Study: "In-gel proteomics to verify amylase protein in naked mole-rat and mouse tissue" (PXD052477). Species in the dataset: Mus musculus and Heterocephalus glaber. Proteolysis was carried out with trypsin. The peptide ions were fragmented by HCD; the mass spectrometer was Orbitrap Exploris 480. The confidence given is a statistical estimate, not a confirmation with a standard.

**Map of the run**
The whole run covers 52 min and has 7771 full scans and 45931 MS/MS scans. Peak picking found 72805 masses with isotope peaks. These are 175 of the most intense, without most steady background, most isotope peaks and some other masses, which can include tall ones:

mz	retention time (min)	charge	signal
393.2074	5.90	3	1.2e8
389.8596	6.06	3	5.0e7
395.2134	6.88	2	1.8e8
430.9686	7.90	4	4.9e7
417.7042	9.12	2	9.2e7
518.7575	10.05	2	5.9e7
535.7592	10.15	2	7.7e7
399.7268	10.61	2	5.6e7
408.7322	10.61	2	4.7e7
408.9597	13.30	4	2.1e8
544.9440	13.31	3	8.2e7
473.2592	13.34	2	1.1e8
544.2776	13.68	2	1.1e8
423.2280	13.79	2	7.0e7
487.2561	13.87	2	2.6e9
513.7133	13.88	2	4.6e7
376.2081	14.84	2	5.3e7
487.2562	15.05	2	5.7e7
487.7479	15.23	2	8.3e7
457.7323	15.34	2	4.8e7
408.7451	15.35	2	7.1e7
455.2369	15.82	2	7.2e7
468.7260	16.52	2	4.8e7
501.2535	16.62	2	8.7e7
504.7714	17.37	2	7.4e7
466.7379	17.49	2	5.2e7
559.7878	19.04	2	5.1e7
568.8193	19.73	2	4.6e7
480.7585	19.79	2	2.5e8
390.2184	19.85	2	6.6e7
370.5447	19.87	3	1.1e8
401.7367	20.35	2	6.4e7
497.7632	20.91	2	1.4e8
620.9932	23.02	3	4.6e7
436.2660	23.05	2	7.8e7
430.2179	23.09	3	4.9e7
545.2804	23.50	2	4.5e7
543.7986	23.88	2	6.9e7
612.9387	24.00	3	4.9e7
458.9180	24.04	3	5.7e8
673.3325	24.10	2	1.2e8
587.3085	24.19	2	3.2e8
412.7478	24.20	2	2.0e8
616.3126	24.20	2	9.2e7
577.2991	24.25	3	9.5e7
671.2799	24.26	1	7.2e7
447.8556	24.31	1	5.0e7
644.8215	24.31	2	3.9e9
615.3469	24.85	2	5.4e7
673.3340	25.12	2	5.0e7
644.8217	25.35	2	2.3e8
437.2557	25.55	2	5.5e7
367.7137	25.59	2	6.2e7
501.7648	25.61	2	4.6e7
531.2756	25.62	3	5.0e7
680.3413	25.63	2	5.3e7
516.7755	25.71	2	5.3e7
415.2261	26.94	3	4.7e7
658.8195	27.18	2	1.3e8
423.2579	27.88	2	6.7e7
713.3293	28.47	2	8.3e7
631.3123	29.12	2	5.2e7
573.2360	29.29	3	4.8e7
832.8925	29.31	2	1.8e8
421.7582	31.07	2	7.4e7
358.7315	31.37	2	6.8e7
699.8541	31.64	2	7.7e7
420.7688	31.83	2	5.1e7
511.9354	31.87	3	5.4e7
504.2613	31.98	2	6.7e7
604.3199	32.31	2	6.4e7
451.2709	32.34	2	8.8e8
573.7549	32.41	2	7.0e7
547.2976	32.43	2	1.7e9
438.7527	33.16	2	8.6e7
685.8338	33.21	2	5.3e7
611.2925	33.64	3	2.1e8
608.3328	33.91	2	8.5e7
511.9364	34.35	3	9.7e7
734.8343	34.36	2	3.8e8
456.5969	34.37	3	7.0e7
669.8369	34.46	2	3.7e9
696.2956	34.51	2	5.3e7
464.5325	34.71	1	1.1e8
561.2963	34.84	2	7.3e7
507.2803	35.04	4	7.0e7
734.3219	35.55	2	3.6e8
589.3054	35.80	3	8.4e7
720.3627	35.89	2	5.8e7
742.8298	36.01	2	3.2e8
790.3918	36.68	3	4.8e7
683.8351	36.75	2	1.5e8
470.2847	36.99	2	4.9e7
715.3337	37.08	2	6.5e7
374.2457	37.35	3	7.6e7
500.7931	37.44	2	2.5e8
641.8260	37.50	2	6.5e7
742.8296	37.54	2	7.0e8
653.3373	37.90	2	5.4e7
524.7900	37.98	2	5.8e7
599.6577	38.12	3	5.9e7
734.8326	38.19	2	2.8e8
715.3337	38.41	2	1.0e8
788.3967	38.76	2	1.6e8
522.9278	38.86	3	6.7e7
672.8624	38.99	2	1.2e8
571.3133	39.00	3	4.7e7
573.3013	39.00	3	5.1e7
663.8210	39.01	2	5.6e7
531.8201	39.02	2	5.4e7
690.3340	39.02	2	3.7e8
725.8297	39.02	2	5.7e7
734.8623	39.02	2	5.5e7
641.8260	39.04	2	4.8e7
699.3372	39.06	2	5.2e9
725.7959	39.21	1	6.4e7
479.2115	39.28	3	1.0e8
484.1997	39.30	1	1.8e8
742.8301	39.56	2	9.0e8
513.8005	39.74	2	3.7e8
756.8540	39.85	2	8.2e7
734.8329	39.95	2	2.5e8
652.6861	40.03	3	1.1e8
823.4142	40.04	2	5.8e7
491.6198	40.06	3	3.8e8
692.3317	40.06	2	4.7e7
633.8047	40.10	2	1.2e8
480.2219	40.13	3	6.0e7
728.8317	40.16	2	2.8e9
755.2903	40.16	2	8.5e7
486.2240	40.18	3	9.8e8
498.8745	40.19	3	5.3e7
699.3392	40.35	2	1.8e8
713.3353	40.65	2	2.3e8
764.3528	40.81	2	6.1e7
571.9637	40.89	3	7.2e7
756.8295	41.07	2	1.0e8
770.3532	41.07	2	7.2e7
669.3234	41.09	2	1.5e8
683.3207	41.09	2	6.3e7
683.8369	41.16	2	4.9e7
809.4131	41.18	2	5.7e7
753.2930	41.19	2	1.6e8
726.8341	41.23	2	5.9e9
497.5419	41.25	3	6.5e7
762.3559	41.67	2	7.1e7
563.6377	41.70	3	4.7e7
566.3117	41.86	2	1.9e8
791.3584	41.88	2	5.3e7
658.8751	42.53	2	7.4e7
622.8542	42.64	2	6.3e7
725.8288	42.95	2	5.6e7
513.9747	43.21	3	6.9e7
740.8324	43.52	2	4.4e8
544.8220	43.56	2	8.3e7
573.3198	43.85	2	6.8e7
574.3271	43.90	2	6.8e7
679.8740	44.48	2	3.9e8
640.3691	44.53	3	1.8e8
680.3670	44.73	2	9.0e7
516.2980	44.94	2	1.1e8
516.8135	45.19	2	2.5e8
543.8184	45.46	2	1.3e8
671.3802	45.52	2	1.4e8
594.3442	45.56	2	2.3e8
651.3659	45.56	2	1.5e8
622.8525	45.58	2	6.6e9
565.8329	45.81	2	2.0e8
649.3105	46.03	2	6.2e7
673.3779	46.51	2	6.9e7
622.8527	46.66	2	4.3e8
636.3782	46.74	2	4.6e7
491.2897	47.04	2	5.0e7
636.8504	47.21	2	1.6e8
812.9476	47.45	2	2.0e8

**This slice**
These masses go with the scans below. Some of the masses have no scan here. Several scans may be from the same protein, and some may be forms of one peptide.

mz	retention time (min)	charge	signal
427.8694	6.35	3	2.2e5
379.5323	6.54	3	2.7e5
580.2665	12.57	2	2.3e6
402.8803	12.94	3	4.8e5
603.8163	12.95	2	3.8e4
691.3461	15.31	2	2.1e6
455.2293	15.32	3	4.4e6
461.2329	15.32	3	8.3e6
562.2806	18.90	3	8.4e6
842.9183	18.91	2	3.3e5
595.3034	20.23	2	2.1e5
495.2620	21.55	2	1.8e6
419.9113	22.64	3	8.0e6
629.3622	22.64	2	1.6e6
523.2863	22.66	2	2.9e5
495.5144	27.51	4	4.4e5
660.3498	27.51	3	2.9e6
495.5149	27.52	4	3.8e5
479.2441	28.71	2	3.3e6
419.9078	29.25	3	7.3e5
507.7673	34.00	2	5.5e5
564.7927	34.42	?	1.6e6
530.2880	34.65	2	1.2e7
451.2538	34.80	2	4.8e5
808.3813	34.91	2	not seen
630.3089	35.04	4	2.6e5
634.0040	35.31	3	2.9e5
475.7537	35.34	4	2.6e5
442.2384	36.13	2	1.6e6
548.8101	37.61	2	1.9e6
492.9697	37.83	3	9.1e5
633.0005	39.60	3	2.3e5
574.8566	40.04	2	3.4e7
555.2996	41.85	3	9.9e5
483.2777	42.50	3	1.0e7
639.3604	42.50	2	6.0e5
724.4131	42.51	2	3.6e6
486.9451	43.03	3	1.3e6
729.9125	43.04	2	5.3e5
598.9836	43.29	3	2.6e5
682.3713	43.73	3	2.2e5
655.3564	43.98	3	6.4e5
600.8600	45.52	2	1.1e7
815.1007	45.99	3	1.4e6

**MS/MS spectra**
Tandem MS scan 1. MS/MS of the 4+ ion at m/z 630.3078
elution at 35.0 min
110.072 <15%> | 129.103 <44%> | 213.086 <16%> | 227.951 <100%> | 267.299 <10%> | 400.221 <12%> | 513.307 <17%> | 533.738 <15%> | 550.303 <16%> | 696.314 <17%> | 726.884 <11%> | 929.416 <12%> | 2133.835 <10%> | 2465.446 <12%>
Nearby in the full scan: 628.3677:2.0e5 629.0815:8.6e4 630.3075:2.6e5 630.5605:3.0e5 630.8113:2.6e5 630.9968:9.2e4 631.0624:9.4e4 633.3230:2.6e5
Annotated peaks:
imm H	110.072
y1-H2O	129.103
b4	400.221
b5	513.307
y8^2	533.738
y11^2	696.314
b13^2	726.884
y7	929.416
ID: DGKVLKEDELPDLHTEYQM[+15.9949]NK - probable, 90%
Source protein: Basigin (Bsg, A0AAX6Q4T9, Heterocephalus glaber)

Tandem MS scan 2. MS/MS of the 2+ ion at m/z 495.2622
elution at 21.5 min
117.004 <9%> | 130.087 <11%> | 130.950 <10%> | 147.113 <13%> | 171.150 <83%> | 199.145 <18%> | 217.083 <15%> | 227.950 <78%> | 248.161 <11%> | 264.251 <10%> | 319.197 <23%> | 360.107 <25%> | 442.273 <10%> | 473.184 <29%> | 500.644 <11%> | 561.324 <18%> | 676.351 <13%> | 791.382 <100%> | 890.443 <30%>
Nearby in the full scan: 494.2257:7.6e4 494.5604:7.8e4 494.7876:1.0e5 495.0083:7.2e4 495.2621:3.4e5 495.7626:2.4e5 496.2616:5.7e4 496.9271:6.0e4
Annotated peaks:
y1-NH3	130.087
y1	147.113
a2	171.150
b2	199.145
y2	248.161
y3	319.197
int(DDE)	360.107
y5	561.324
y6	676.351
y7	791.382
y8	890.443
ID: VVDDELATK - secure, 99%
Source protein: Dihydrolipoamide acetyltransferase component of pyruvate dehydrogenase complex (Pdhx, A0AAX6PHA1, Heterocephalus glaber)

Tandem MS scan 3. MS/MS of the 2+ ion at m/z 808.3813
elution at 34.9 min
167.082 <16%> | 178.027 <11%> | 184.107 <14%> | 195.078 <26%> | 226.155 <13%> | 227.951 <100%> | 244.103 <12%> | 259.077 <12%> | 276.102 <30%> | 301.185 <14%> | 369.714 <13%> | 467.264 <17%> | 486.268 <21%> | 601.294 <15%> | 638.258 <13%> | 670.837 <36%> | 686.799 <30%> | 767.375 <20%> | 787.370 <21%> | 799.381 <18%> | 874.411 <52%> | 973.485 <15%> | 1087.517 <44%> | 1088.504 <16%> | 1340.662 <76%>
Annotated peaks:
y2-H2O	226.155
b2-NH3	259.077
b2	276.102
y3	301.185
int(PGVNV)	467.264
y5	486.268
y6	601.294
y13^2	670.837
y7	787.370
precursor-H2O^2	799.381
y8	874.411
y9	973.485
y10	1087.517
y13	1340.662
ID: QM[+15.9949]PGVNVSWDGQGPK - secure, 99%
Source protein: Dihydrolipoamide acetyltransferase component of pyruvate dehydrogenase complex (Pdhx, A0AAX6PHA1, Heterocephalus glaber)

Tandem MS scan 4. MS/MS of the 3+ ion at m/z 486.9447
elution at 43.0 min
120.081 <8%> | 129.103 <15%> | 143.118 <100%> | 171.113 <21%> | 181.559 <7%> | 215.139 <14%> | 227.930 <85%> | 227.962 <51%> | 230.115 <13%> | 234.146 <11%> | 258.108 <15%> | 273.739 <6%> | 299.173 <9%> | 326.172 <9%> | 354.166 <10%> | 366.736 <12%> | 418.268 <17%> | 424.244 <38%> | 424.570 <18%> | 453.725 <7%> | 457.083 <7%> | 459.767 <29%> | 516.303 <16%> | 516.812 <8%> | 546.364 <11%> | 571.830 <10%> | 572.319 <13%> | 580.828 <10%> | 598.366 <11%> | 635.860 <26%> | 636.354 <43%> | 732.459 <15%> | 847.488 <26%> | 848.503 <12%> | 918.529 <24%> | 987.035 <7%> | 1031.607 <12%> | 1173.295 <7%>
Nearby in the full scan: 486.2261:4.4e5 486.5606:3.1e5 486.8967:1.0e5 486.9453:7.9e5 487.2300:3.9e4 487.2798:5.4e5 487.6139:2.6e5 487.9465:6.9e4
Annotated peaks:
y1-H2O	129.103
a2	143.118
b2	171.113
int(QE-CO)	230.115
y2	234.146
int(QE)	258.108
b3	299.173
y7^2	366.736
y4	418.268
y8^2	424.244
y9^2	459.767
y10^2	516.303
y5	546.364
y11-H2O^2	571.830
y11-NH3^2	572.319
y11^2	580.828
y12-H2O^2	635.860
y12-NH3^2	636.354
y7	732.459
y8	847.488
y9	918.529
y10	1031.607
ID: GIQEIADSVKALSK - secure, 99%
Source protein: Dihydrolipoamide acetyltransferase component of pyruvate dehydrogenase complex (Pdhx, A0AAX6PHA1, Heterocephalus glaber)

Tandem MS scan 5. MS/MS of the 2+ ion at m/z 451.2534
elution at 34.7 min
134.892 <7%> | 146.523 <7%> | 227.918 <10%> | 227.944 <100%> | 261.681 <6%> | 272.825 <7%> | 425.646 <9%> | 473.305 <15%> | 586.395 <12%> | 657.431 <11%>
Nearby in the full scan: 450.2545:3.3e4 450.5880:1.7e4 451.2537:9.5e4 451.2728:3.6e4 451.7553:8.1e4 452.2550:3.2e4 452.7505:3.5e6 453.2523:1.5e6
Annotated peaks:
y4	473.305
y5	586.395
y6	657.431
ID: EDALNLVK - probable, 90%
Source protein: Dihydrolipoamide acetyltransferase component of pyruvate dehydrogenase complex (Pdhx, A0AAX6PHA1, Heterocephalus glaber)

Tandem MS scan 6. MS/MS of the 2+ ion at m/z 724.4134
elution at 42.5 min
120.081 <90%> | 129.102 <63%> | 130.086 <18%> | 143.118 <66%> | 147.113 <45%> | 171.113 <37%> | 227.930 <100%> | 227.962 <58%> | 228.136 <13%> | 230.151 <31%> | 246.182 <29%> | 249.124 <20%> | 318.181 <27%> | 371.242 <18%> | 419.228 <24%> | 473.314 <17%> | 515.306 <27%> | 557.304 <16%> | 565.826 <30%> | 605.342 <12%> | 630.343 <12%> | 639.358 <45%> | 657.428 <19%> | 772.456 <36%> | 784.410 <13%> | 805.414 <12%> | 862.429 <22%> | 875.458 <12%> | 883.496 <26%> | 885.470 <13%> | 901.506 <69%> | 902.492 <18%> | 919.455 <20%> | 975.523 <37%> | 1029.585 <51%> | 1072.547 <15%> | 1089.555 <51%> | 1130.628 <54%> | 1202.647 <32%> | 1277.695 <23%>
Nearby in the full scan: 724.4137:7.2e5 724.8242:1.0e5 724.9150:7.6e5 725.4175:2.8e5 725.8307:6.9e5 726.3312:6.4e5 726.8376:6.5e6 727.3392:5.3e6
Annotated peaks:
imm F	120.081
y1-H2O	129.102
y1-NH3	130.086
a2	143.118
y1	147.113
b2	171.113
int(LN)	228.136
int(TK)	230.151
y2	246.182
int(FT)	249.124
b3	318.181
b4	419.228
y4	473.314
y9^2	515.306
y10-NH3^2	557.304
y10^2	565.826
y11-H2O^2	630.343
y11^2	639.358
y6	657.428
y7	772.456
b8	862.429
y8-H2O	883.496
y8	901.506
b9	975.523
y9	1029.585
b10-NH3	1072.547
b10	1089.555
y10	1130.628
b11	1202.647
y11	1277.695
ID: GIFTKEDALNLVK - secure, 99%
Source protein: Dihydrolipoamide acetyltransferase component of pyruvate dehydrogenase complex (Pdhx, A0AAX6PHA1, Heterocephalus glaber)

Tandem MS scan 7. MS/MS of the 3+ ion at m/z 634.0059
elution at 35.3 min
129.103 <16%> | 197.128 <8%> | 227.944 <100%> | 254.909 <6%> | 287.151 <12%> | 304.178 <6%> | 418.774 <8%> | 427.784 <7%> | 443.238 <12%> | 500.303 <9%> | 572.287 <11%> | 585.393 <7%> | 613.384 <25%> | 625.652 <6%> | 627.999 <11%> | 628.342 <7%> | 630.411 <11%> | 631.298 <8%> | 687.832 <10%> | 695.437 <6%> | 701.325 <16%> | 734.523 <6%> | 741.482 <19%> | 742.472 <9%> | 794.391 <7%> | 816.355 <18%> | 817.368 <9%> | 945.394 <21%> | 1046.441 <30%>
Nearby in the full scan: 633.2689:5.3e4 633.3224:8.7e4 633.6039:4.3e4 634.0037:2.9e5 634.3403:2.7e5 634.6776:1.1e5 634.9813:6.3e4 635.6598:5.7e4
Annotated peaks:
int(PV)	197.128
b2-NH3	287.151
b2	304.178
b7^2	427.784
y4	443.238
b4	500.303
y5	572.287
a5	585.393
b5	613.384
precursor-H2O^3	627.999
y6	701.325
b6	741.482
y7	816.355
y8	945.394
y9	1046.441
ID: FRPVLKLTEDEEGNPR - secure, 99%
Source protein: Dihydrolipoamide acetyltransferase component of pyruvate dehydrogenase complex (Pdhx, A0AAX6PHA1, Heterocephalus glaber)

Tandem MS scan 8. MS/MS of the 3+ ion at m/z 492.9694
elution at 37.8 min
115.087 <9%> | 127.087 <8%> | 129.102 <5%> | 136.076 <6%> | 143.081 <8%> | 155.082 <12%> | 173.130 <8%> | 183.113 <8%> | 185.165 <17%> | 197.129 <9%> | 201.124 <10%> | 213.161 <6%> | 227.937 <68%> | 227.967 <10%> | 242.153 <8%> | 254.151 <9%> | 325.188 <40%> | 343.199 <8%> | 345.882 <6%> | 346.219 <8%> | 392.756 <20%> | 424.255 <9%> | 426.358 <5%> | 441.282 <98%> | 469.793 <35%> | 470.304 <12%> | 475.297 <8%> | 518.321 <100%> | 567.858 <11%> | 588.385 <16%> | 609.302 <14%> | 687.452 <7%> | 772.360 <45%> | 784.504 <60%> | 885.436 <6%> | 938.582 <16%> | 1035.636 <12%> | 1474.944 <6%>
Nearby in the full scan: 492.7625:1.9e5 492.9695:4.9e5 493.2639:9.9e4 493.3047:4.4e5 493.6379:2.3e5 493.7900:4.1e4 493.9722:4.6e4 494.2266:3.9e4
Annotated peaks:
a2	115.087
int(PG-CO)	127.087
b2	143.081
int(PG)	155.082
int(VT-CO)	173.130
int(VT-H2O)	183.113
int(VI-CO)	185.165
int(VP)	197.129
int(VT)	201.124
int(VI)	213.161
b3	242.153
int(VPG)	254.151
b4-H2O	325.188
b4	343.199
y7^2	392.756
b5-H2O	424.255
y8^2	441.282
y9^2	469.793
y4	475.297
y10^2	518.321
y11^2	567.858
y5	588.385
y6	687.452
y7	784.504
y9	938.582
y10	1035.636
ID: AAVTVPGPPVIKATR - secure, 99%
Source protein: Basigin (Bsg, A0AAX6Q4T9, Heterocephalus glaber)

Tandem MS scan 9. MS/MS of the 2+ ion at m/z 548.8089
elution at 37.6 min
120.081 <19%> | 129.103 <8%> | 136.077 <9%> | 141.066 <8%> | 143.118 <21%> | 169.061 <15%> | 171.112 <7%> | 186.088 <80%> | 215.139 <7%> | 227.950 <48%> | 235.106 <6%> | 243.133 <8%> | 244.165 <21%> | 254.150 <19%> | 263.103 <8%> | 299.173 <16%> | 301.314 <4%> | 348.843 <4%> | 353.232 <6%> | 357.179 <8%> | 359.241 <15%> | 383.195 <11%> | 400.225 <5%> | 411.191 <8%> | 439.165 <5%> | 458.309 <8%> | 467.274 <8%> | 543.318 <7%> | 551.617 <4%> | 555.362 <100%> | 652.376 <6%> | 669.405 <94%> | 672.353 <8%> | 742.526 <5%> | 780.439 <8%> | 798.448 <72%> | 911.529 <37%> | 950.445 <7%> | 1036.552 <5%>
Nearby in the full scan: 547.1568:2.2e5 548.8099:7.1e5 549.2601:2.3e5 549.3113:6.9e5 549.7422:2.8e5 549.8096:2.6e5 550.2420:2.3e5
Annotated peaks:
b2-NH3	169.061
b2	186.088
int(LE-CO)	215.139
int(LE)	243.133
b3	299.173
int(PVR)	353.232
int(NLE)	357.179
y3	359.241
b4-NH3	411.191
y4	458.309
int(NPVR)	467.274
y5	555.362
y6-NH3	652.376
y6	669.405
y7-H2O	780.439
y7	798.448
y8	911.529
ID: ANLENPVRLA - secure, 99%
Source protein: Dihydrolipoamide acetyltransferase component of pyruvate dehydrogenase complex (Pdhx, A0AAX6PHA1, Heterocephalus glaber)

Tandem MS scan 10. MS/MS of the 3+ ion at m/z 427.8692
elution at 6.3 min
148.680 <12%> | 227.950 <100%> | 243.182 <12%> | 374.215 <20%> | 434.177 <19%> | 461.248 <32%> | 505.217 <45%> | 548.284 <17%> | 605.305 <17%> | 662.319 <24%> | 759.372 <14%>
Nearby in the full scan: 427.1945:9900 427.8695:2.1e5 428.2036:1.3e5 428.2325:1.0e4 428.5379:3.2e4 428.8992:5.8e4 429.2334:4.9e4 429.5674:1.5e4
Annotated peaks:
y3	374.215
b4-H2O	434.177
y4	461.248
b5-H2O	505.217
y5	548.284
y6	605.305
y7	662.319
y8	759.372
ID: EQGHAPGGSSQAR - secure, 99%
Source protein: Insulin-like growth factor 2 mRNA-binding protein 2 (IGF2BP2, A0A0P6K1U7, Heterocephalus glaber)

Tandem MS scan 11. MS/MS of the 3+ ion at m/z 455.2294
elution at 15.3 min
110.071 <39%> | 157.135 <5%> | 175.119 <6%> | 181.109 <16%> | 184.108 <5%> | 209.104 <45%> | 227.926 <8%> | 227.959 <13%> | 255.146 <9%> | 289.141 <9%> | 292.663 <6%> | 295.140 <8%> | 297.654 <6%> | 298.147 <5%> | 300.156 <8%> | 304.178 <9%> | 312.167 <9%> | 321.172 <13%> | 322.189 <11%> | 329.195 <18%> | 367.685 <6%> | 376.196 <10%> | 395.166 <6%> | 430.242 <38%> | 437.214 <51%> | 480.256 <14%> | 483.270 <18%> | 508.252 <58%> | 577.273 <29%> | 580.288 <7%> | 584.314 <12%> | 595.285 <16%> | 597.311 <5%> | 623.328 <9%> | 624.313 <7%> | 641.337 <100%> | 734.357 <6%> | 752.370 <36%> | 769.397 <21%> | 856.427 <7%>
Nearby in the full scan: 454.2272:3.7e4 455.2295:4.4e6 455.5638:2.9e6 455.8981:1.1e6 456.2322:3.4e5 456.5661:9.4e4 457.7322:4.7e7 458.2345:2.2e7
Annotated peaks:
imm H	110.071
y1	175.119
a2	181.109
b2	209.104
y2-NH3	255.146
b6-H2O^2	289.141
y6^2	292.663
b6^2	298.147
int(ALD)	300.156
b3-H2O	304.178
y3-NH3	312.167
y7^2	321.172
b3	322.189
y3	329.195
y8-H2O^2	376.196
y4	430.242
b4	437.214
a5	480.256
y5-H2O	483.270
b5	508.252
b6-H2O	577.273
y6	584.314
b6	595.285
y7-H2O	623.328
y7-NH3	624.313
y7	641.337
y8-NH3	752.370
y8	769.397
y9	856.427
ID: HALDASQGT[-18.0106]ATGPR - uncertain, 55% / HALDASQGTAT[-18.0106]GPR - outside chance, 15%
The doubt is over which residue is modified.
Source protein: Dihydrolipoamide acetyltransferase component of pyruvate dehydrogenase complex (Pdhx, A0AAX6PHA1, Heterocephalus glaber), if the peptide is right

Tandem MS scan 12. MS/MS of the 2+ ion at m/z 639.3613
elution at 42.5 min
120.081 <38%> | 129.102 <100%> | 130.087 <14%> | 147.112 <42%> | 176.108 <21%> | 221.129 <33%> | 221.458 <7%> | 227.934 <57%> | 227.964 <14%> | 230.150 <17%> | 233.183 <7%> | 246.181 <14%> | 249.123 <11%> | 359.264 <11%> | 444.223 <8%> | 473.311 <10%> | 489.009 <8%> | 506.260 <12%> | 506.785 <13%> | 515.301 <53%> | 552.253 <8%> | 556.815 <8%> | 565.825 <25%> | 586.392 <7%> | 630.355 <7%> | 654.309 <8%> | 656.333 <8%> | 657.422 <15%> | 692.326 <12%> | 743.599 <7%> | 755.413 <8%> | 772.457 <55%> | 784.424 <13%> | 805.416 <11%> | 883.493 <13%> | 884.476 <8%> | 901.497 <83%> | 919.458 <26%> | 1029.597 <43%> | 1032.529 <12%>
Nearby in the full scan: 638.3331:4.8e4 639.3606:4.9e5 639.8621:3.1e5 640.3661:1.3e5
Relative to scan 6, this peptide measures about 170.10 Da lighter. The two peak together, so the shorter may have broken off the longer in the ion source. The peaks in common include that scan's y2, y4, y6, y7, y8, y9, y9^2 and y10^2. Moved by the same mass: scan 6's b4 to 249.123 (b2 here), b8 to 692.326 (b6 here), b9 to 805.416 (b7 here), b10 to 919.458 (b8 here), b11 to 1032.529 (b9 here).
Annotated peaks:
imm F	120.081
y1-H2O	129.102
y1-NH3	130.087
y1	147.112
a2	221.129
int(TK)	230.150
y2	246.181
b2	249.123
y3	359.264
y4	473.311
b4	506.260
y9-NH3^2	506.785
y9^2	515.301
y10-H2O^2	556.815
y10^2	565.825
y5	586.392
precursor-H2O^2	630.355
y6	657.422
b6	692.326
y7	772.457
b7	805.416
y8-H2O	883.493
y8-NH3	884.476
y8	901.497
b8	919.458
y9	1029.597
b9	1032.529
ID: FTKEDALNLVK - secure, 99%
Source protein: Dihydrolipoamide acetyltransferase component of pyruvate dehydrogenase complex (Pdhx, A0AAX6PHA1, Heterocephalus glaber)

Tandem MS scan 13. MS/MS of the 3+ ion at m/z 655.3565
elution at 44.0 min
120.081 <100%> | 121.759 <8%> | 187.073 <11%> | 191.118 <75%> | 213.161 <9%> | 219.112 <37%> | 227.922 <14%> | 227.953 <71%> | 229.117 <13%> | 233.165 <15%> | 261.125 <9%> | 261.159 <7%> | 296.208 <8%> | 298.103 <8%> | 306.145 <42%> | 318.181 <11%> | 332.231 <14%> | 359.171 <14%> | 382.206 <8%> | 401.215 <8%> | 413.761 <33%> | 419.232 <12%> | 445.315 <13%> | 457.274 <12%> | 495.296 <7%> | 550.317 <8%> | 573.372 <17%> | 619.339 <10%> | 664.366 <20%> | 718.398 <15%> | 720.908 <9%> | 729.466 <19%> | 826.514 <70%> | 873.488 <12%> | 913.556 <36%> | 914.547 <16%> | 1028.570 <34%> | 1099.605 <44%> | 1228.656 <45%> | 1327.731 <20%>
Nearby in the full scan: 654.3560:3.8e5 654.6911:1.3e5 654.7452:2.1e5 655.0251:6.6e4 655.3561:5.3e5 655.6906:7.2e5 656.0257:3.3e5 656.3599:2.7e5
Annotated peaks:
imm F	120.081
int(AD)	187.073
a2	191.118
int(IV)	213.161
b2	219.112
int(VE)	229.117
int(FI-CO)	233.165
int(FI)	261.159
int(FTG)	306.145
int(GFI)	318.181
y3	332.231
b4-H2O	359.171
y8^2	413.761
int(TGFI)	419.232
y4	445.315
y9^2	457.274
int(PGVQI)	495.296
y11^2	550.317
y5	573.372
y13^2	664.366
b7-H2O	718.398
y14^2	720.908
y7	729.466
y8	826.514
y17^2	873.488
y9	913.556
y10	1028.570
y11	1099.605
y12	1228.656
y13	1327.731
ID: AFTGFIVEADSPGVQIGKK - secure, 99%
Source protein: Medium-chain specific acyl-CoA dehydrogenase, mitochondrial (Acadm, A0AAX6P1B5, Heterocephalus glaber)

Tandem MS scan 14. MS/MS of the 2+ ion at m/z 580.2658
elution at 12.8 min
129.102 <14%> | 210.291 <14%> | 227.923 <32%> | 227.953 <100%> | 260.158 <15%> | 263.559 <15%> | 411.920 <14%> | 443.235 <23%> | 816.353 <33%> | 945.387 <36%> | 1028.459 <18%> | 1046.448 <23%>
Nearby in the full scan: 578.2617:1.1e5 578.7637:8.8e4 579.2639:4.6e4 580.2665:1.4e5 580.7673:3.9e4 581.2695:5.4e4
Relative to scan 7, the neutral mass is about 740.48 Da lighter. Recurring here: scan 7's y4, y7, y8 and y9.
Annotated peaks:
y4	443.235
y7	816.353
y8	945.387
y9	1046.448
ID: LTEDEEGNPR - probable, 90%
Source protein: Dihydrolipoamide acetyltransferase component of pyruvate dehydrogenase complex (Pdhx, A0AAX6PHA1, Heterocephalus glaber)

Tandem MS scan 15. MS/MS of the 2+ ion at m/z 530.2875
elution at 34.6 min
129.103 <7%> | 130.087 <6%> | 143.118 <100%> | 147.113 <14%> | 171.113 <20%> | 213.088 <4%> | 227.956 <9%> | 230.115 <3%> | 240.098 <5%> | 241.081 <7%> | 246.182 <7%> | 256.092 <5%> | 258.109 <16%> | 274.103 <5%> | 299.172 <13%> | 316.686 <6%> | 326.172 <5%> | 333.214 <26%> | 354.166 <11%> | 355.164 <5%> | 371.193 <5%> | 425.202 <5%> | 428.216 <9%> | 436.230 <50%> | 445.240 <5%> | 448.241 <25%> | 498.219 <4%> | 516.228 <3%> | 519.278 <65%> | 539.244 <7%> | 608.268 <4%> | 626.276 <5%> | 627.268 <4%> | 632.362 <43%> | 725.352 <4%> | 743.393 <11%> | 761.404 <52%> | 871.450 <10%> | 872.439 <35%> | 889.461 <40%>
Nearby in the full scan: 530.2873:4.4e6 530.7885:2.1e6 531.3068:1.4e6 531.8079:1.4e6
Against scan 4, this peptide measures about 399.25 Da lighter. Recurring here: that scan's b2 and b3. Shifted by that mass: scan 4's y5 to 147.113 (y1 here), y7 to 333.214 (y3 here), y8 to 448.241 (y4 here), y9 to 519.278 (y5 here), y10 to 632.362 (y6 here).
Annotated peaks:
y1-H2O	129.103
y1-NH3	130.087
a2	143.118
y1	147.113
b2	171.113
int(QE-CO)	230.115
int(QE-H2O)	240.098
y2	246.182
int(ADS-H2O)	256.092
int(QE)	258.109
int(ADS)	274.103
b3	299.172
y6^2	316.686
y3	333.214
int(IQE)	371.193
b4	428.216
y8-H2O^2	436.230
y8^2	445.240
y4	448.241
y5	519.278
y6	632.362
y7-H2O	743.393
y7	761.404
y8-H2O	871.450
y8-NH3	872.439
y8	889.461
ID: GIQEIADSVK - secure, 99%
Source protein: Dihydrolipoamide acetyltransferase component of pyruvate dehydrogenase complex (Pdhx, A0AAX6PHA1, Heterocephalus glaber)

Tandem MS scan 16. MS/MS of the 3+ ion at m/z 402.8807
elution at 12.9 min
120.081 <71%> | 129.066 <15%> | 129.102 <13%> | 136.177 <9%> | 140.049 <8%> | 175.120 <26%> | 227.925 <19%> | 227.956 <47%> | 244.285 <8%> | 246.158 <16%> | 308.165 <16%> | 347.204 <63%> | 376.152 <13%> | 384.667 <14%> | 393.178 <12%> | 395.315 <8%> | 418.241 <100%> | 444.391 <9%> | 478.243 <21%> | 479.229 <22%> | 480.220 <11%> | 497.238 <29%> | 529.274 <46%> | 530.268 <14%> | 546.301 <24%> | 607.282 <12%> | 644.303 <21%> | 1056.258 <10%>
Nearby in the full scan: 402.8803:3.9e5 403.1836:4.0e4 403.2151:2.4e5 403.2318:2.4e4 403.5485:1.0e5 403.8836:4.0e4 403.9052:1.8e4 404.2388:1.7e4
Annotated peaks:
imm F	120.081
y1	175.120
y2	246.158
y3	347.204
y4	418.241
b4-NH3	497.238
y5-NH3	529.274
y5	546.301
b5-NH3	644.303
ID: QQKEFQATAR - secure, 99%
Source protein: Medium-chain specific acyl-CoA dehydrogenase, mitochondrial (Acadm, A0AAX6P1B5, Heterocephalus glaber)

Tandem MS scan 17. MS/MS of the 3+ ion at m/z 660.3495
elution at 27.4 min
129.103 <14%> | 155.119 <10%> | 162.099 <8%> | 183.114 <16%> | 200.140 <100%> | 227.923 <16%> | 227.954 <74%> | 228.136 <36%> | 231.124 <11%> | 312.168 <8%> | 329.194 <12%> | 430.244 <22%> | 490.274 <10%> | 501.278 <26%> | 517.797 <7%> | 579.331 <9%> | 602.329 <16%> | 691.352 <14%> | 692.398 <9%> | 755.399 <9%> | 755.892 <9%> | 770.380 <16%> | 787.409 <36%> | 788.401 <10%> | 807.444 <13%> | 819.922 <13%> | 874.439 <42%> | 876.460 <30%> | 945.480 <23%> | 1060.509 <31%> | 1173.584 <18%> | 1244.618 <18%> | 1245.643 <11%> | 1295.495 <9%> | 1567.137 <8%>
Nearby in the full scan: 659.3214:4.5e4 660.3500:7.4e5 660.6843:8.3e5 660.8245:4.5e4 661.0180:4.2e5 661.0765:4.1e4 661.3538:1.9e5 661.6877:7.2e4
Annotated peaks:
a2	200.140
b2	228.136
y3-NH3	312.168
y3	329.194
y4	430.244
y5	501.278
b9^2	517.797
y6	602.329
y14^2	691.352
y15^2	755.399
y8-NH3	770.380
y8	787.409
y16^2	819.922
y9	874.439
y17^2	876.460
y10	945.480
y11	1060.509
y12	1173.584
y13	1244.618
ID: NILEKHALDASQGTATGPR - secure, 99%
Source protein: Dihydrolipoamide acetyltransferase component of pyruvate dehydrogenase complex (Pdhx, A0AAX6PHA1, Heterocephalus glaber)

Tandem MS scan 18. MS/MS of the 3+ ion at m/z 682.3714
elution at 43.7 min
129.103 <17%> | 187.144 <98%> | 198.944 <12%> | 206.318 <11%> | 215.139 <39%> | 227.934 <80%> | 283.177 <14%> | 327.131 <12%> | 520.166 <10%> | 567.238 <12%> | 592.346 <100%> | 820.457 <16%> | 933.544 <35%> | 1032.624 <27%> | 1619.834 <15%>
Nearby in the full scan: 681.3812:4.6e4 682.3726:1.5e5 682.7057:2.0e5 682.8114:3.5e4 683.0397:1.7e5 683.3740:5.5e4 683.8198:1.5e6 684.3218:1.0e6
Annotated peaks:
y1-H2O	129.103
a2	187.144
b2	215.139
int(PGK)	283.177
int(PDN)	327.131
y5	592.346
y7	820.457
y8	933.544
ID: TLASSGGPDNLVLLDPGKYK - probable, 90%
Source protein: Alpha-adducin (Add1, A0AAX6T3R2, Heterocephalus glaber)

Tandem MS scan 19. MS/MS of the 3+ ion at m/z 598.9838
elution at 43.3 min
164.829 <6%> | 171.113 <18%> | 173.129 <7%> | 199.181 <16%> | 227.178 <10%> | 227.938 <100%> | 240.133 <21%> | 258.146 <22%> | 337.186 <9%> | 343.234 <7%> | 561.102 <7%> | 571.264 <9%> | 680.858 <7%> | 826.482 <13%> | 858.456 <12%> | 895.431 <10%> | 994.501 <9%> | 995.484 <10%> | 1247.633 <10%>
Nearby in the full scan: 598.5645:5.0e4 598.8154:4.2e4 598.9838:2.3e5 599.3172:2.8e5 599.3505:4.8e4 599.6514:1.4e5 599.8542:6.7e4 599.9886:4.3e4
Annotated peaks:
b2	171.113
b3-H2O	240.133
b3	258.146
y2	337.186
y9^2	571.264
y7	895.431
y8	994.501
y11-CH4SO	1247.633
ID: LGSLIGLM[+15.9949]VEEGKDW[+3.9949]K - uncertain, 40%
Source protein: Dihydrolipoamide acetyltransferase component of pyruvate dehydrogenase complex (Pdhx, A0AAX6PHA1, Heterocephalus glaber), if the peptide is right

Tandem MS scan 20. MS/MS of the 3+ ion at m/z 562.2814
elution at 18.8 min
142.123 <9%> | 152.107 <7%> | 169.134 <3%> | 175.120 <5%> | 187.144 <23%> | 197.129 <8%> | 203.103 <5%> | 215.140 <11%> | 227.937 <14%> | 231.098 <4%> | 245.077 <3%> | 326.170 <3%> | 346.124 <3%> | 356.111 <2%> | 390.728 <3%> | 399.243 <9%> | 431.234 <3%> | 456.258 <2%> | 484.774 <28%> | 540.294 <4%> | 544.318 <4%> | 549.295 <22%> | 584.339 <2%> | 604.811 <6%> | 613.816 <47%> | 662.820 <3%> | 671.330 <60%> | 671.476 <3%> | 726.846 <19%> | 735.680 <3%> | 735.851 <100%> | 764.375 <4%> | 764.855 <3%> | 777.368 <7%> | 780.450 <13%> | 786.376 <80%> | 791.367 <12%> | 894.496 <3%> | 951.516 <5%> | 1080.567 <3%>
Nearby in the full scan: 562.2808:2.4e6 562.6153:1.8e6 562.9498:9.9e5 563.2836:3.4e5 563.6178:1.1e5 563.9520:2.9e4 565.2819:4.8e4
Annotated peaks:
y1	175.120
a2	187.144
b2-H2O	197.129
int(TE-CO)	203.103
b2	215.140
int(TE)	231.098
int(ED)	245.077
b3-H2O	326.170
int(TED)	346.124
y6-NH3^2	390.728
y6^2	399.243
y3	431.234
y7^2	456.258
y8^2	484.774
y9-H2O^2	540.294
y4	544.318
y9^2	549.295
y10-H2O^2	604.811
y10^2	613.816
y11-NH3^2	662.820
y11^2	671.330
y12-H2O^2	726.846
y12^2	735.851
y13-H2O^2	777.368
y6-NH3	780.450
y13^2	786.376
y7-NH3	894.496
y8-NH3	951.516
y9-NH3	1080.567
ID: LTEDEEGNPRLQQR - secure, 99%
Source protein: Dihydrolipoamide acetyltransferase component of pyruvate dehydrogenase complex (Pdhx, A0AAX6PHA1, Heterocephalus glaber)

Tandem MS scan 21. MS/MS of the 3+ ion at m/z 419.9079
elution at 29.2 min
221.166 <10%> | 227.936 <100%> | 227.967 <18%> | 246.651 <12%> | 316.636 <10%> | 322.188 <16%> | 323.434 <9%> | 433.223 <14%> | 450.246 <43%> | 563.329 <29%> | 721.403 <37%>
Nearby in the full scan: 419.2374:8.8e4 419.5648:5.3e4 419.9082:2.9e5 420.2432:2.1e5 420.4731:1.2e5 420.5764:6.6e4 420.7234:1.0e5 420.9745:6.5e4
Annotated peaks:
y2	322.188
y3-NH3	433.223
y3	450.246
y4	563.329
y6	721.403
ID: KGHTLGTLQFR - probable, 90%
Source protein: Dihydrolipoamide acetyltransferase component of pyruvate dehydrogenase complex (Pdhx, A0AAX6PHA1, Heterocephalus glaber)

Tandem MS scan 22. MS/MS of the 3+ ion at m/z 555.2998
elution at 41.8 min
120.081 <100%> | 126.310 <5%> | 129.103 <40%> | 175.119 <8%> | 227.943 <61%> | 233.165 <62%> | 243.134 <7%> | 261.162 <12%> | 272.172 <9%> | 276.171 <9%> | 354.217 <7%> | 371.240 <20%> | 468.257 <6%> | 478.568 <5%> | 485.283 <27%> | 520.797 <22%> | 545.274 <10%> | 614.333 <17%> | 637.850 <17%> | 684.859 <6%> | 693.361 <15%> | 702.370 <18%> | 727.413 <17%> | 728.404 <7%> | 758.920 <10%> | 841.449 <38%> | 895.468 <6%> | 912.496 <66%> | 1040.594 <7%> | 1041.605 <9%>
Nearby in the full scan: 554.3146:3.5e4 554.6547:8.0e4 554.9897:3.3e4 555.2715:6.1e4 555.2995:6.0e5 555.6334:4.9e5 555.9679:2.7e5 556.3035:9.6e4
Annotated peaks:
imm F	120.081
y1	175.119
a2	233.165
int(LE)	243.134
b2	261.162
int(FK)	276.171
y3-NH3	354.217
y3	371.240
y4-NH3	468.257
y4	485.283
y9^2	520.797
y5	614.333
y11^2	637.850
y12-H2O^2	693.361
y12^2	702.370
y6	727.413
y13^2	758.920
y7	841.449
y8-NH3	895.468
y8	912.496
y9	1040.594
y9 iso1	1041.605
ID: FLESFKANLENPVR - secure, 99%
Source protein: Dihydrolipoamide acetyltransferase component of pyruvate dehydrogenase complex (Pdhx, A0AAX6PHA1, Heterocephalus glaber)

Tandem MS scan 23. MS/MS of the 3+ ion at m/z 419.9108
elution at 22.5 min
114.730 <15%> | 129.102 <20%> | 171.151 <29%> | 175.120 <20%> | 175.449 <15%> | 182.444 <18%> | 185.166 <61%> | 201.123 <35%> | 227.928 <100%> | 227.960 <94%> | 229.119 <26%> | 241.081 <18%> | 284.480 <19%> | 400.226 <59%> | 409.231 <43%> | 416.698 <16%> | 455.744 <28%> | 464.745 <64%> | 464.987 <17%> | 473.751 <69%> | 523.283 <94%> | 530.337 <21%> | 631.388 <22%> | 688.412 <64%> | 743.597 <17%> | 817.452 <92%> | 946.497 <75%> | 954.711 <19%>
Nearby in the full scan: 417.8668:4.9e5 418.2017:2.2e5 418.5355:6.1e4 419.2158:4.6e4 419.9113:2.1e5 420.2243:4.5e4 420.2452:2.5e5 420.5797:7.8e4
Annotated peaks:
y1	175.120
a2	185.166
int(VE-CO)	201.123
int(VE)	229.119
y7-H2O^2	400.226
y7^2	409.231
y8-H2O^2	464.745
y8^2	473.751
y9^2	523.283
y4	530.337
y5	631.388
y6	688.412
y7	817.452
y8	946.497
ID: IVVEEGTKNIR - secure, 99%
Source protein: Dihydrolipoamide acetyltransferase component of pyruvate dehydrogenase complex (Pdhx, A0AAX6PHA1, Heterocephalus glaber)

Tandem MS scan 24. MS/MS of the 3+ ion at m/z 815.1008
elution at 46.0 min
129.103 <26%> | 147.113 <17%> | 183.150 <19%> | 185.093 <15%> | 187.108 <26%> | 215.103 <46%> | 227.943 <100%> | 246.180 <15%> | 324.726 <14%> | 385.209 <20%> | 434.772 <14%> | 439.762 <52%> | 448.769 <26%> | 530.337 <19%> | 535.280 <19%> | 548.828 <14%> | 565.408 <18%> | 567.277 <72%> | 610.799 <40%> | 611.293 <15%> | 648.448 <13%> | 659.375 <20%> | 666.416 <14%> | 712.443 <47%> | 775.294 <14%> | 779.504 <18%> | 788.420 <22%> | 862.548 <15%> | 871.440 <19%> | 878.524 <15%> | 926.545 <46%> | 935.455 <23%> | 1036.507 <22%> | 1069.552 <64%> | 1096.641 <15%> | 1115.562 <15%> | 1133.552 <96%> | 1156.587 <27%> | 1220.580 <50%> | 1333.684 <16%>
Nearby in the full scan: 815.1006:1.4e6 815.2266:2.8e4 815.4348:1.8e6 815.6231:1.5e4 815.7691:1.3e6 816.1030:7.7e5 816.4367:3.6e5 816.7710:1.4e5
Annotated peaks:
y1-H2O	129.103
y1	147.113
int(PS)	185.093
a2	187.108
b2	215.103
y2	246.180
int(PSLS)	385.209
y5	530.337
y10-CH4SO^2	535.280
int(PIKIL)	565.408
y10^2	567.277
y11^2	610.799
y6	659.375
b6	666.416
int(PIKILM[+15.9949])	712.443
b7	779.504
y7	788.420
b8-CH4SO	862.548
b8	926.545
y8	935.455
y9	1036.507
y10-CH4SO	1069.552
y10-H2O	1115.562
y10	1133.552
y11-CH4SO	1156.587
y11	1220.580
y12	1333.684
ID: VDPIKILM[+15.9949]PSLSPTM[+15.9949]EEGNIVK - secure, 99%
Source protein: Dihydrolipoamide acetyltransferase component of pyruvate dehydrogenase complex (Pdhx, A0AAX6PHA1, Heterocephalus glaber)

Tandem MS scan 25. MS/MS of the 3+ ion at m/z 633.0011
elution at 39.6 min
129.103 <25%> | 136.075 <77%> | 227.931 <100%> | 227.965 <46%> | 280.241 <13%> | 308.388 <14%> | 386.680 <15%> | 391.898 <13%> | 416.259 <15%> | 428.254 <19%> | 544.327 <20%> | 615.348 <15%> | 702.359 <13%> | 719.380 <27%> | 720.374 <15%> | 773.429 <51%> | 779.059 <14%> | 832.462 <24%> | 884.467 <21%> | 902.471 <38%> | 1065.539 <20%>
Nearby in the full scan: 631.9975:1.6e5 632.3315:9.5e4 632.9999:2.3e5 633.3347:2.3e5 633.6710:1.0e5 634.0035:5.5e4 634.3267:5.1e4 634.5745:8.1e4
Annotated peaks:
imm Y	136.075
y3	416.259
b4	428.254
y4	544.327
y5	615.348
b6-NH3	702.359
b6	719.380
y7	773.429
b7	832.462
y8-H2O	884.467
y8	902.471
y9	1065.539
ID: DAKIYQIYEGTAQIQR - secure, 99%
Source protein: Medium-chain specific acyl-CoA dehydrogenase, mitochondrial (Acadm, A0AAX6P1B5, Heterocephalus glaber)

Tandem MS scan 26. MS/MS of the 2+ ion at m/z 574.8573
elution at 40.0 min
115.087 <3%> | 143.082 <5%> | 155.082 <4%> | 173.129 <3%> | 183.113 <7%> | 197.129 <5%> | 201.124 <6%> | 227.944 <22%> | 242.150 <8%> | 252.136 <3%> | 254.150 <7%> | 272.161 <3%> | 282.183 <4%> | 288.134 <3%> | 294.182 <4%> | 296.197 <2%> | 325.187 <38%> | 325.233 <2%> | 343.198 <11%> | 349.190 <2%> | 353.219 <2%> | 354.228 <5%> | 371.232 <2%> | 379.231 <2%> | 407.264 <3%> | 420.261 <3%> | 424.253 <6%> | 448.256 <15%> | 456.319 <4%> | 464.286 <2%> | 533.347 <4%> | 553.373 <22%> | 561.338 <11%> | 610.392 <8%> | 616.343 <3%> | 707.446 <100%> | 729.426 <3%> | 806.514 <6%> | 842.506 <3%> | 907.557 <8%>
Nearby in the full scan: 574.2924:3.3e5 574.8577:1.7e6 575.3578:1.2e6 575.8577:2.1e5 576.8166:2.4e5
Against scan 8, the neutral mass is about 328.19 Da lighter. Shared peaks include scan 8's b2, b3 and b4. Shifted by that mass, divided by the ion's charge: that scan's y7 to 456.319 (y4 here), y9 to 610.392 (y6 here), y10 to 707.446 (y7 here), y10^2 to 354.228 (y7^2 here).
Annotated peaks:
a2	115.087
b2	143.082
int(PG)	155.082
int(VT-CO)	173.129
int(VT-H2O)	183.113
int(VP)	197.129
int(VT)	201.124
b3	242.150
int(PGP)	252.136
int(VPG)	254.150
int(AVT)	272.161
int(PPV)	294.182
b4-H2O	325.187
b4	343.198
int(PGPP)	349.190
y7^2	354.228
int(AVTV)	371.232
int(PPVI)	407.264
b5-H2O	424.253
int(PGPPV)	448.256
y4	456.319
y5	553.373
int(PGPPVI)	561.338
y6	610.392
y7	707.446
y8	806.514
y9	907.557
ID: AAVTVPGPPVIK - secure, 99%
Source protein: Basigin (Bsg, A0AAX6Q4T9, Heterocephalus glaber)

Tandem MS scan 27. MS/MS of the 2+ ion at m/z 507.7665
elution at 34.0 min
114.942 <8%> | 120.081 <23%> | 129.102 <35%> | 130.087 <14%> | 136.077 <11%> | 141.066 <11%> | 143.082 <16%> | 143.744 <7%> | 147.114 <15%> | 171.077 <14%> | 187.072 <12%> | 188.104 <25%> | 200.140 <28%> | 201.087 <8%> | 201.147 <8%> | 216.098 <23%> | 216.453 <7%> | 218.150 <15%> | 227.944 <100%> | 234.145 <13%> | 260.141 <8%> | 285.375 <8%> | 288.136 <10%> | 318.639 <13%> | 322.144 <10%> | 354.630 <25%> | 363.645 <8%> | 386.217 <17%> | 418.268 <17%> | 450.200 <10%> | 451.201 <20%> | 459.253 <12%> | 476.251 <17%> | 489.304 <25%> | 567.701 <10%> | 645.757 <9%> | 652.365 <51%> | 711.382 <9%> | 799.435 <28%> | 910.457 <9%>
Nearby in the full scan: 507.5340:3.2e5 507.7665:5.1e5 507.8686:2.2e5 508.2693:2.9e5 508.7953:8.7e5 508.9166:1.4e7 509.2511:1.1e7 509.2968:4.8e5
Annotated peaks:
imm F	120.081
y1-H2O	129.102
y1-NH3	130.087
imm Y	136.077
y1	147.114
a2	188.104
y2-H2O	200.140
b2	216.098
y2	218.150
y4	418.268
y5	489.304
y6	652.365
y7	799.435
ID: NTFYASIAK - secure, 99%
Source protein: Medium-chain specific acyl-CoA dehydrogenase, mitochondrial (Acadm, A0AAX6P1B5, Heterocephalus glaber)

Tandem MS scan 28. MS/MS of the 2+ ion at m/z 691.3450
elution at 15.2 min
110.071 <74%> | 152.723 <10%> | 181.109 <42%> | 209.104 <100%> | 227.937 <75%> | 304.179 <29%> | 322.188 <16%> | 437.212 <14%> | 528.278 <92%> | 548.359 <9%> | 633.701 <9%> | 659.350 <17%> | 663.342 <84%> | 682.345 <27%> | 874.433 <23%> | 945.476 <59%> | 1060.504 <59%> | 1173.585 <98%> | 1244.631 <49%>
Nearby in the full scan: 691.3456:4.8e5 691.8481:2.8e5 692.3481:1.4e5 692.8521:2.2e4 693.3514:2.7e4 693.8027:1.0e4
Compared with scan 17, this peptide measures about 597.35 Da lighter. The peaks in common include that scan's y9, y10, y11, y12 and y13.
Annotated peaks:
imm H	110.071
a2	181.109
b2	209.104
b3-H2O	304.179
b3	322.188
b4	437.212
y7	659.350
precursor-H2O^2	682.345
y9	874.433
y10	945.476
y11	1060.504
y12	1173.585
y13	1244.631
ID: HALDASQGTATGPR - probable, 90%
Source protein: Dihydrolipoamide acetyltransferase component of pyruvate dehydrogenase complex (Pdhx, A0AAX6PHA1, Heterocephalus glaber)

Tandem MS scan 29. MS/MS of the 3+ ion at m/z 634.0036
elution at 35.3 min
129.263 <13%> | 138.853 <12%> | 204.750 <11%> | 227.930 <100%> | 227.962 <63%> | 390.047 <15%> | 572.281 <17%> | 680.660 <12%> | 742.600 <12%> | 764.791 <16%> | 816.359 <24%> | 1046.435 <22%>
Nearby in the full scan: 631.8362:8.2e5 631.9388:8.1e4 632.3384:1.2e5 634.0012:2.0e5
The same precursor as scan 7 and at about the same time. Shared peaks include scan 7's y5, y7 and y9.
Annotated peaks:
y5	572.281
y7	816.359
y9	1046.435
ID: FRPVLKLTEDEEGNPR - uncertain, 60%
Source protein: Dihydrolipoamide acetyltransferase component of pyruvate dehydrogenase complex (Pdhx, A0AAX6PHA1, Heterocephalus glaber), if the peptide is right

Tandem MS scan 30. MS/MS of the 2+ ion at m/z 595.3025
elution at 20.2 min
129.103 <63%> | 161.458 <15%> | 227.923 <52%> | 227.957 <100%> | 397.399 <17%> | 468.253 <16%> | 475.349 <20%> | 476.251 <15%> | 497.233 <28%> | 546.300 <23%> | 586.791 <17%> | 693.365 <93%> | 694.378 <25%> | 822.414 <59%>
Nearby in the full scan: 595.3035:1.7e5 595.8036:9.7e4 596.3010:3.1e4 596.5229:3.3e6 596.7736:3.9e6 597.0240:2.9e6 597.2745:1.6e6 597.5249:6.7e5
Annotated peaks:
b4	497.233
y5	546.300
precursor-NH3^2	586.791
y6	693.365
y7	822.414
ID: [-17.0265]-QQKEFQATAR - probable, 90%
Source protein: Medium-chain specific acyl-CoA dehydrogenase, mitochondrial (Acadm, A0AAX6P1B5, Heterocephalus glaber)

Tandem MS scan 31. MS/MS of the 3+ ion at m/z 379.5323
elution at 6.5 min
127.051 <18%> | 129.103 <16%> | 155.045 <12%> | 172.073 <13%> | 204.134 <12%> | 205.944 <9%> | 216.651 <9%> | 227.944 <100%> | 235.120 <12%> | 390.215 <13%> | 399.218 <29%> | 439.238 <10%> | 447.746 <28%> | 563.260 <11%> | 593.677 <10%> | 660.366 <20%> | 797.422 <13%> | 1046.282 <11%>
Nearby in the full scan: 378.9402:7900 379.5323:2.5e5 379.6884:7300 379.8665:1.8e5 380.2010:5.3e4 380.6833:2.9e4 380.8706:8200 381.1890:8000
Annotated peaks:
y1-H2O	129.103
b2-NH3	155.045
b2	172.073
y2	204.134
int(PH)	235.120
y7-H2O^2	390.215
y7^2	399.218
y8-NH3^2	439.238
y8^2	447.746
int(PHVND)	563.260
y6	660.366
y7	797.422
ID: GNAPHVNDKGK - secure, 99%
Source protein: Basigin (Bsg, A0AAX6Q4T9, Heterocephalus glaber)

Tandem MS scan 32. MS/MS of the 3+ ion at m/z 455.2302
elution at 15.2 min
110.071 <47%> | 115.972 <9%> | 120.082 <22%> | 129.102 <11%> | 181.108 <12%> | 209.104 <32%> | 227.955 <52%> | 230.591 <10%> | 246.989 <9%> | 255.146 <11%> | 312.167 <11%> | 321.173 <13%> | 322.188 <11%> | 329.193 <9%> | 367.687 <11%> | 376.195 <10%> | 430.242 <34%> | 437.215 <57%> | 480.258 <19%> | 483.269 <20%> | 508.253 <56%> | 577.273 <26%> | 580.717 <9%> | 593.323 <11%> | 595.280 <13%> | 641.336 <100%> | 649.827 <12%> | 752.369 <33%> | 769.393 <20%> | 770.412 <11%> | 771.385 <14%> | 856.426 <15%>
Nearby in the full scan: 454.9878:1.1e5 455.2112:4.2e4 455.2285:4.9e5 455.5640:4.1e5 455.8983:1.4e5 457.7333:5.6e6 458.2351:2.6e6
Annotated peaks:
imm H	110.071
a2	181.108
b2	209.104
y2-NH3	255.146
y3-NH3	312.167
y7^2	321.173
b3	322.188
y3	329.193
y8-H2O^2	376.195
y4	430.242
b4	437.215
a5	480.258
y5-H2O	483.269
b5	508.253
b6-H2O	577.273
b6	595.280
y7	641.336
y8-NH3	752.369
y8	769.393
y9	856.426
ID: HALDASQGT[-18.0106]ATGPR - uncertain, 45% / HALDASQGTAT[-18.0106]GPR - outside chance, 20%
The doubt is over which residue is modified.
Source protein: Dihydrolipoamide acetyltransferase component of pyruvate dehydrogenase complex (Pdhx, A0AAX6PHA1, Heterocephalus glaber), if the peptide is right

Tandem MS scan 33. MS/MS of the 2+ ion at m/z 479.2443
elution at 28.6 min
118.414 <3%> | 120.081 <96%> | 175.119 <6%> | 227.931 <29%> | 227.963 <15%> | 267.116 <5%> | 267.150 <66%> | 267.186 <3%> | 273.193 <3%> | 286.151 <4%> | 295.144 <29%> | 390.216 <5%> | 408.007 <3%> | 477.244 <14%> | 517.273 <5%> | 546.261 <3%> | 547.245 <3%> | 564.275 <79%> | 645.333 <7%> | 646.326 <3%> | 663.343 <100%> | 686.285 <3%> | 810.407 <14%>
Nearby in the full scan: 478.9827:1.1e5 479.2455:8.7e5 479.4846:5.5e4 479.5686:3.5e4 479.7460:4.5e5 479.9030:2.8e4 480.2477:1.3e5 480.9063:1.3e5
Annotated peaks:
imm F	120.081
y1	175.119
a2	267.150
y3-NH3	286.151
b2	295.144
y5	477.244
y6-H2O	546.261
y6-NH3	547.245
y6	564.275
y7-H2O	645.333
y7	663.343
y8	810.407
ID: FFVSSSGAR - secure, 99%
Source protein: Basigin (Bsg, A0AAX6Q4T9, Heterocephalus glaber)

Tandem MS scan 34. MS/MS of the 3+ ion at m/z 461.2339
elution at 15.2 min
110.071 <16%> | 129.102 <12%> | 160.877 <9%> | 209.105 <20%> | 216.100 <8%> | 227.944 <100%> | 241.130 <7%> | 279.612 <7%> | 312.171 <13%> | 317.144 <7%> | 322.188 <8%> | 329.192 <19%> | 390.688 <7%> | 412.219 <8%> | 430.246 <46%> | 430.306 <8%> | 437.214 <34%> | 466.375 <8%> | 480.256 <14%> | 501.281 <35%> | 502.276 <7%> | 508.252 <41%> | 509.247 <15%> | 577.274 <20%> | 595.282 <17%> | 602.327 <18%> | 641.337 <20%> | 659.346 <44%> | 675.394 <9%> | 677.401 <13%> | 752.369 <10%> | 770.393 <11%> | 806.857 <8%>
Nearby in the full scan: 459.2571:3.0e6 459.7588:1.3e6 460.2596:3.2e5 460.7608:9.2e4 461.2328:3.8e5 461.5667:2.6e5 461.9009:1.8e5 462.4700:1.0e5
Same neutral mass as scan 28, in a different charge state and at about the same time. The peaks in common include that scan's b2, b3, b4 and y7.
Annotated peaks:
imm H	110.071
b2	209.105
int(SQ)	216.100
y3-NH3	312.171
b3	322.188
y3	329.192
b8^2	390.688
y4	430.246
b4	437.214
a5	480.256
y5	501.281
b5	508.252
b6-H2O	577.274
b6	595.282
y6	602.327
y7-H2O	641.337
y7	659.346
y8-NH3	770.393
ID: HALDASQGTATGPR - secure, 99%
Source protein: Dihydrolipoamide acetyltransferase component of pyruvate dehydrogenase complex (Pdhx, A0AAX6PHA1, Heterocephalus glaber)

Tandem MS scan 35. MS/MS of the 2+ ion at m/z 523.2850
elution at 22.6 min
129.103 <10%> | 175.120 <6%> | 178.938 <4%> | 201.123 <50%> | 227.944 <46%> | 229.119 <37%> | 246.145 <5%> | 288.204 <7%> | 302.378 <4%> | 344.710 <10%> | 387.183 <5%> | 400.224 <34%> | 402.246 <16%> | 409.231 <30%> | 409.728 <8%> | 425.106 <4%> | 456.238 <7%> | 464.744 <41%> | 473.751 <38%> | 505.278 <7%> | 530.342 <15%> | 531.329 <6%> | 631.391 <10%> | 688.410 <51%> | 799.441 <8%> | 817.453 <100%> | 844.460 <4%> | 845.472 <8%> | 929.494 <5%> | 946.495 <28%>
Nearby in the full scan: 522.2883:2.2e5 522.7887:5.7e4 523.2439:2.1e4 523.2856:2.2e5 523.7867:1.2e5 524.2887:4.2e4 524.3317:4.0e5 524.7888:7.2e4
Against scan 23, this peptide measures about 212.16 Da lighter. The two peak together, so the shorter may have broken off the longer in the ion source. Recurring here: that scan's y1, y4, y5, y6, y7, y7^2, y8 and y8^2.
Annotated peaks:
y1	175.120
a2	201.123
b2	229.119
y2	288.204
y6^2	344.710
y7-H2O^2	400.224
y3	402.246
y7^2	409.231
y8-H2O^2	464.744
y8^2	473.751
y4	530.342
y5	631.391
y6	688.410
y7-H2O	799.441
y7	817.453
y8	946.495
ID: VEEGTKNIR - secure, 99%
Source protein: Dihydrolipoamide acetyltransferase component of pyruvate dehydrogenase complex (Pdhx, A0AAX6PHA1, Heterocephalus glaber)

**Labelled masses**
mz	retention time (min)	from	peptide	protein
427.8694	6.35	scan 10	EQGHAPGGSSQAR	IGF2BP2
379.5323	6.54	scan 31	GNAPHVNDKGK	Bsg
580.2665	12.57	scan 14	LTEDEEGNPR	Pdhx
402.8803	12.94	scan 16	QQKEFQATAR	Acadm
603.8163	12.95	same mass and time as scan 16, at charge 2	QQKEFQATAR	Acadm
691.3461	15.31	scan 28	HALDASQGTATGPR	Pdhx
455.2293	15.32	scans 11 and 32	HALDASQGT[-18.0106]ATGPR (uncertain)	Pdhx, if the peptide is right
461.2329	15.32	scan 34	HALDASQGTATGPR	Pdhx
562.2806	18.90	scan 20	LTEDEEGNPRLQQR	Pdhx
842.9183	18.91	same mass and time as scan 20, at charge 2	LTEDEEGNPRLQQR	Pdhx
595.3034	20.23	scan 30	[-17.0265]-QQKEFQATAR	Acadm
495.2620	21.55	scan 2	VVDDELATK	Pdhx
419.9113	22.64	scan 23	IVVEEGTKNIR	Pdhx
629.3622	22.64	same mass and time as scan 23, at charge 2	IVVEEGTKNIR	Pdhx
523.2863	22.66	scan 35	VEEGTKNIR	Pdhx
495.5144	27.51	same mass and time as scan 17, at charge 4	NILEKHALDASQGTATGPR	Pdhx
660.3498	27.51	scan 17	NILEKHALDASQGTATGPR	Pdhx
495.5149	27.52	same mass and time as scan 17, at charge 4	NILEKHALDASQGTATGPR	Pdhx
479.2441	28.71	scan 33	FFVSSSGAR	Bsg
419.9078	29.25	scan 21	KGHTLGTLQFR	Pdhx
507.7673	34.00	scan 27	NTFYASIAK	Acadm
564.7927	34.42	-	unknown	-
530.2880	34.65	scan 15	GIQEIADSVK	Pdhx
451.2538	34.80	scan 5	EDALNLVK	Pdhx
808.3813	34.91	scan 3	QM[+15.9949]PGVNVSWDGQGPK	Pdhx
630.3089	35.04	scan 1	DGKVLKEDELPDLHTEYQM[+15.9949]NK	Bsg
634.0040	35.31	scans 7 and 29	FRPVLKLTEDEEGNPR	Pdhx
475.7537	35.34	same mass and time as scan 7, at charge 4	FRPVLKLTEDEEGNPR	Pdhx
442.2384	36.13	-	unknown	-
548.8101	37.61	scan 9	ANLENPVRLA	Pdhx
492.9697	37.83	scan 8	AAVTVPGPPVIKATR	Bsg
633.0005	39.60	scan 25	DAKIYQIYEGTAQIQR	Acadm
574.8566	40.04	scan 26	AAVTVPGPPVIK	Bsg
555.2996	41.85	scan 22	FLESFKANLENPVR	Pdhx
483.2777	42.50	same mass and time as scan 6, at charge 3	GIFTKEDALNLVK	Pdhx
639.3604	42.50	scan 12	FTKEDALNLVK	Pdhx
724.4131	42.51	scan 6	GIFTKEDALNLVK	Pdhx
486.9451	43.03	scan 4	GIQEIADSVKALSK	Pdhx
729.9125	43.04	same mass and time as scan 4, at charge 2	GIQEIADSVKALSK	Pdhx
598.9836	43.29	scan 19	LGSLIGLM[+15.9949]VEEGKDW[+3.9949]K (only a guess)	Pdhx, if the peptide is right
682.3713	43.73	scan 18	TLASSGGPDNLVLLDPGKYK	Add1
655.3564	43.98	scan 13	AFTGFIVEADSPGVQIGKK	Acadm
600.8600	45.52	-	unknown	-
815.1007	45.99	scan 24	VDPIKILM[+15.9949]PSLSPTM[+15.9949]EEGNIVK	Pdhx

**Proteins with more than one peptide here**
- Scans 1, 8, 26, 31 and 33: 5 peptides of Basigin (Bsg, A0AAX6Q4T9, Heterocephalus glaber). These scans cover residues 174-194, 214-228, 275-283 and 368-378 of its 386 residues.
- Scans 2, 3, 4, 5, 6, 7, 9, 12, 14, 15, 17, 20, 21, 22, 23, 24, 28, 34 and 35: 18 peptides of Dihydrolipoamide acetyltransferase component of pyruvate dehydrogenase complex (Pdhx, A0AAX6PHA1, Heterocephalus glaber). These scans cover residues 65-86, 124-134, 184-194, 201-232, 353-367, 396-409, 456-475 and 488-512 of its 512 residues. Scans 11, 19, 29 and 32 may belong here too.
- Scans 13, 16, 25, 27 and 30: 4 peptides of Medium-chain specific acyl-CoA dehydrogenase, mitochondrial (Acadm, A0AAX6P1B5, Heterocephalus glaber). These scans cover residues 44-53, 218-236, 350-358 and 393-408 of its 421 residues.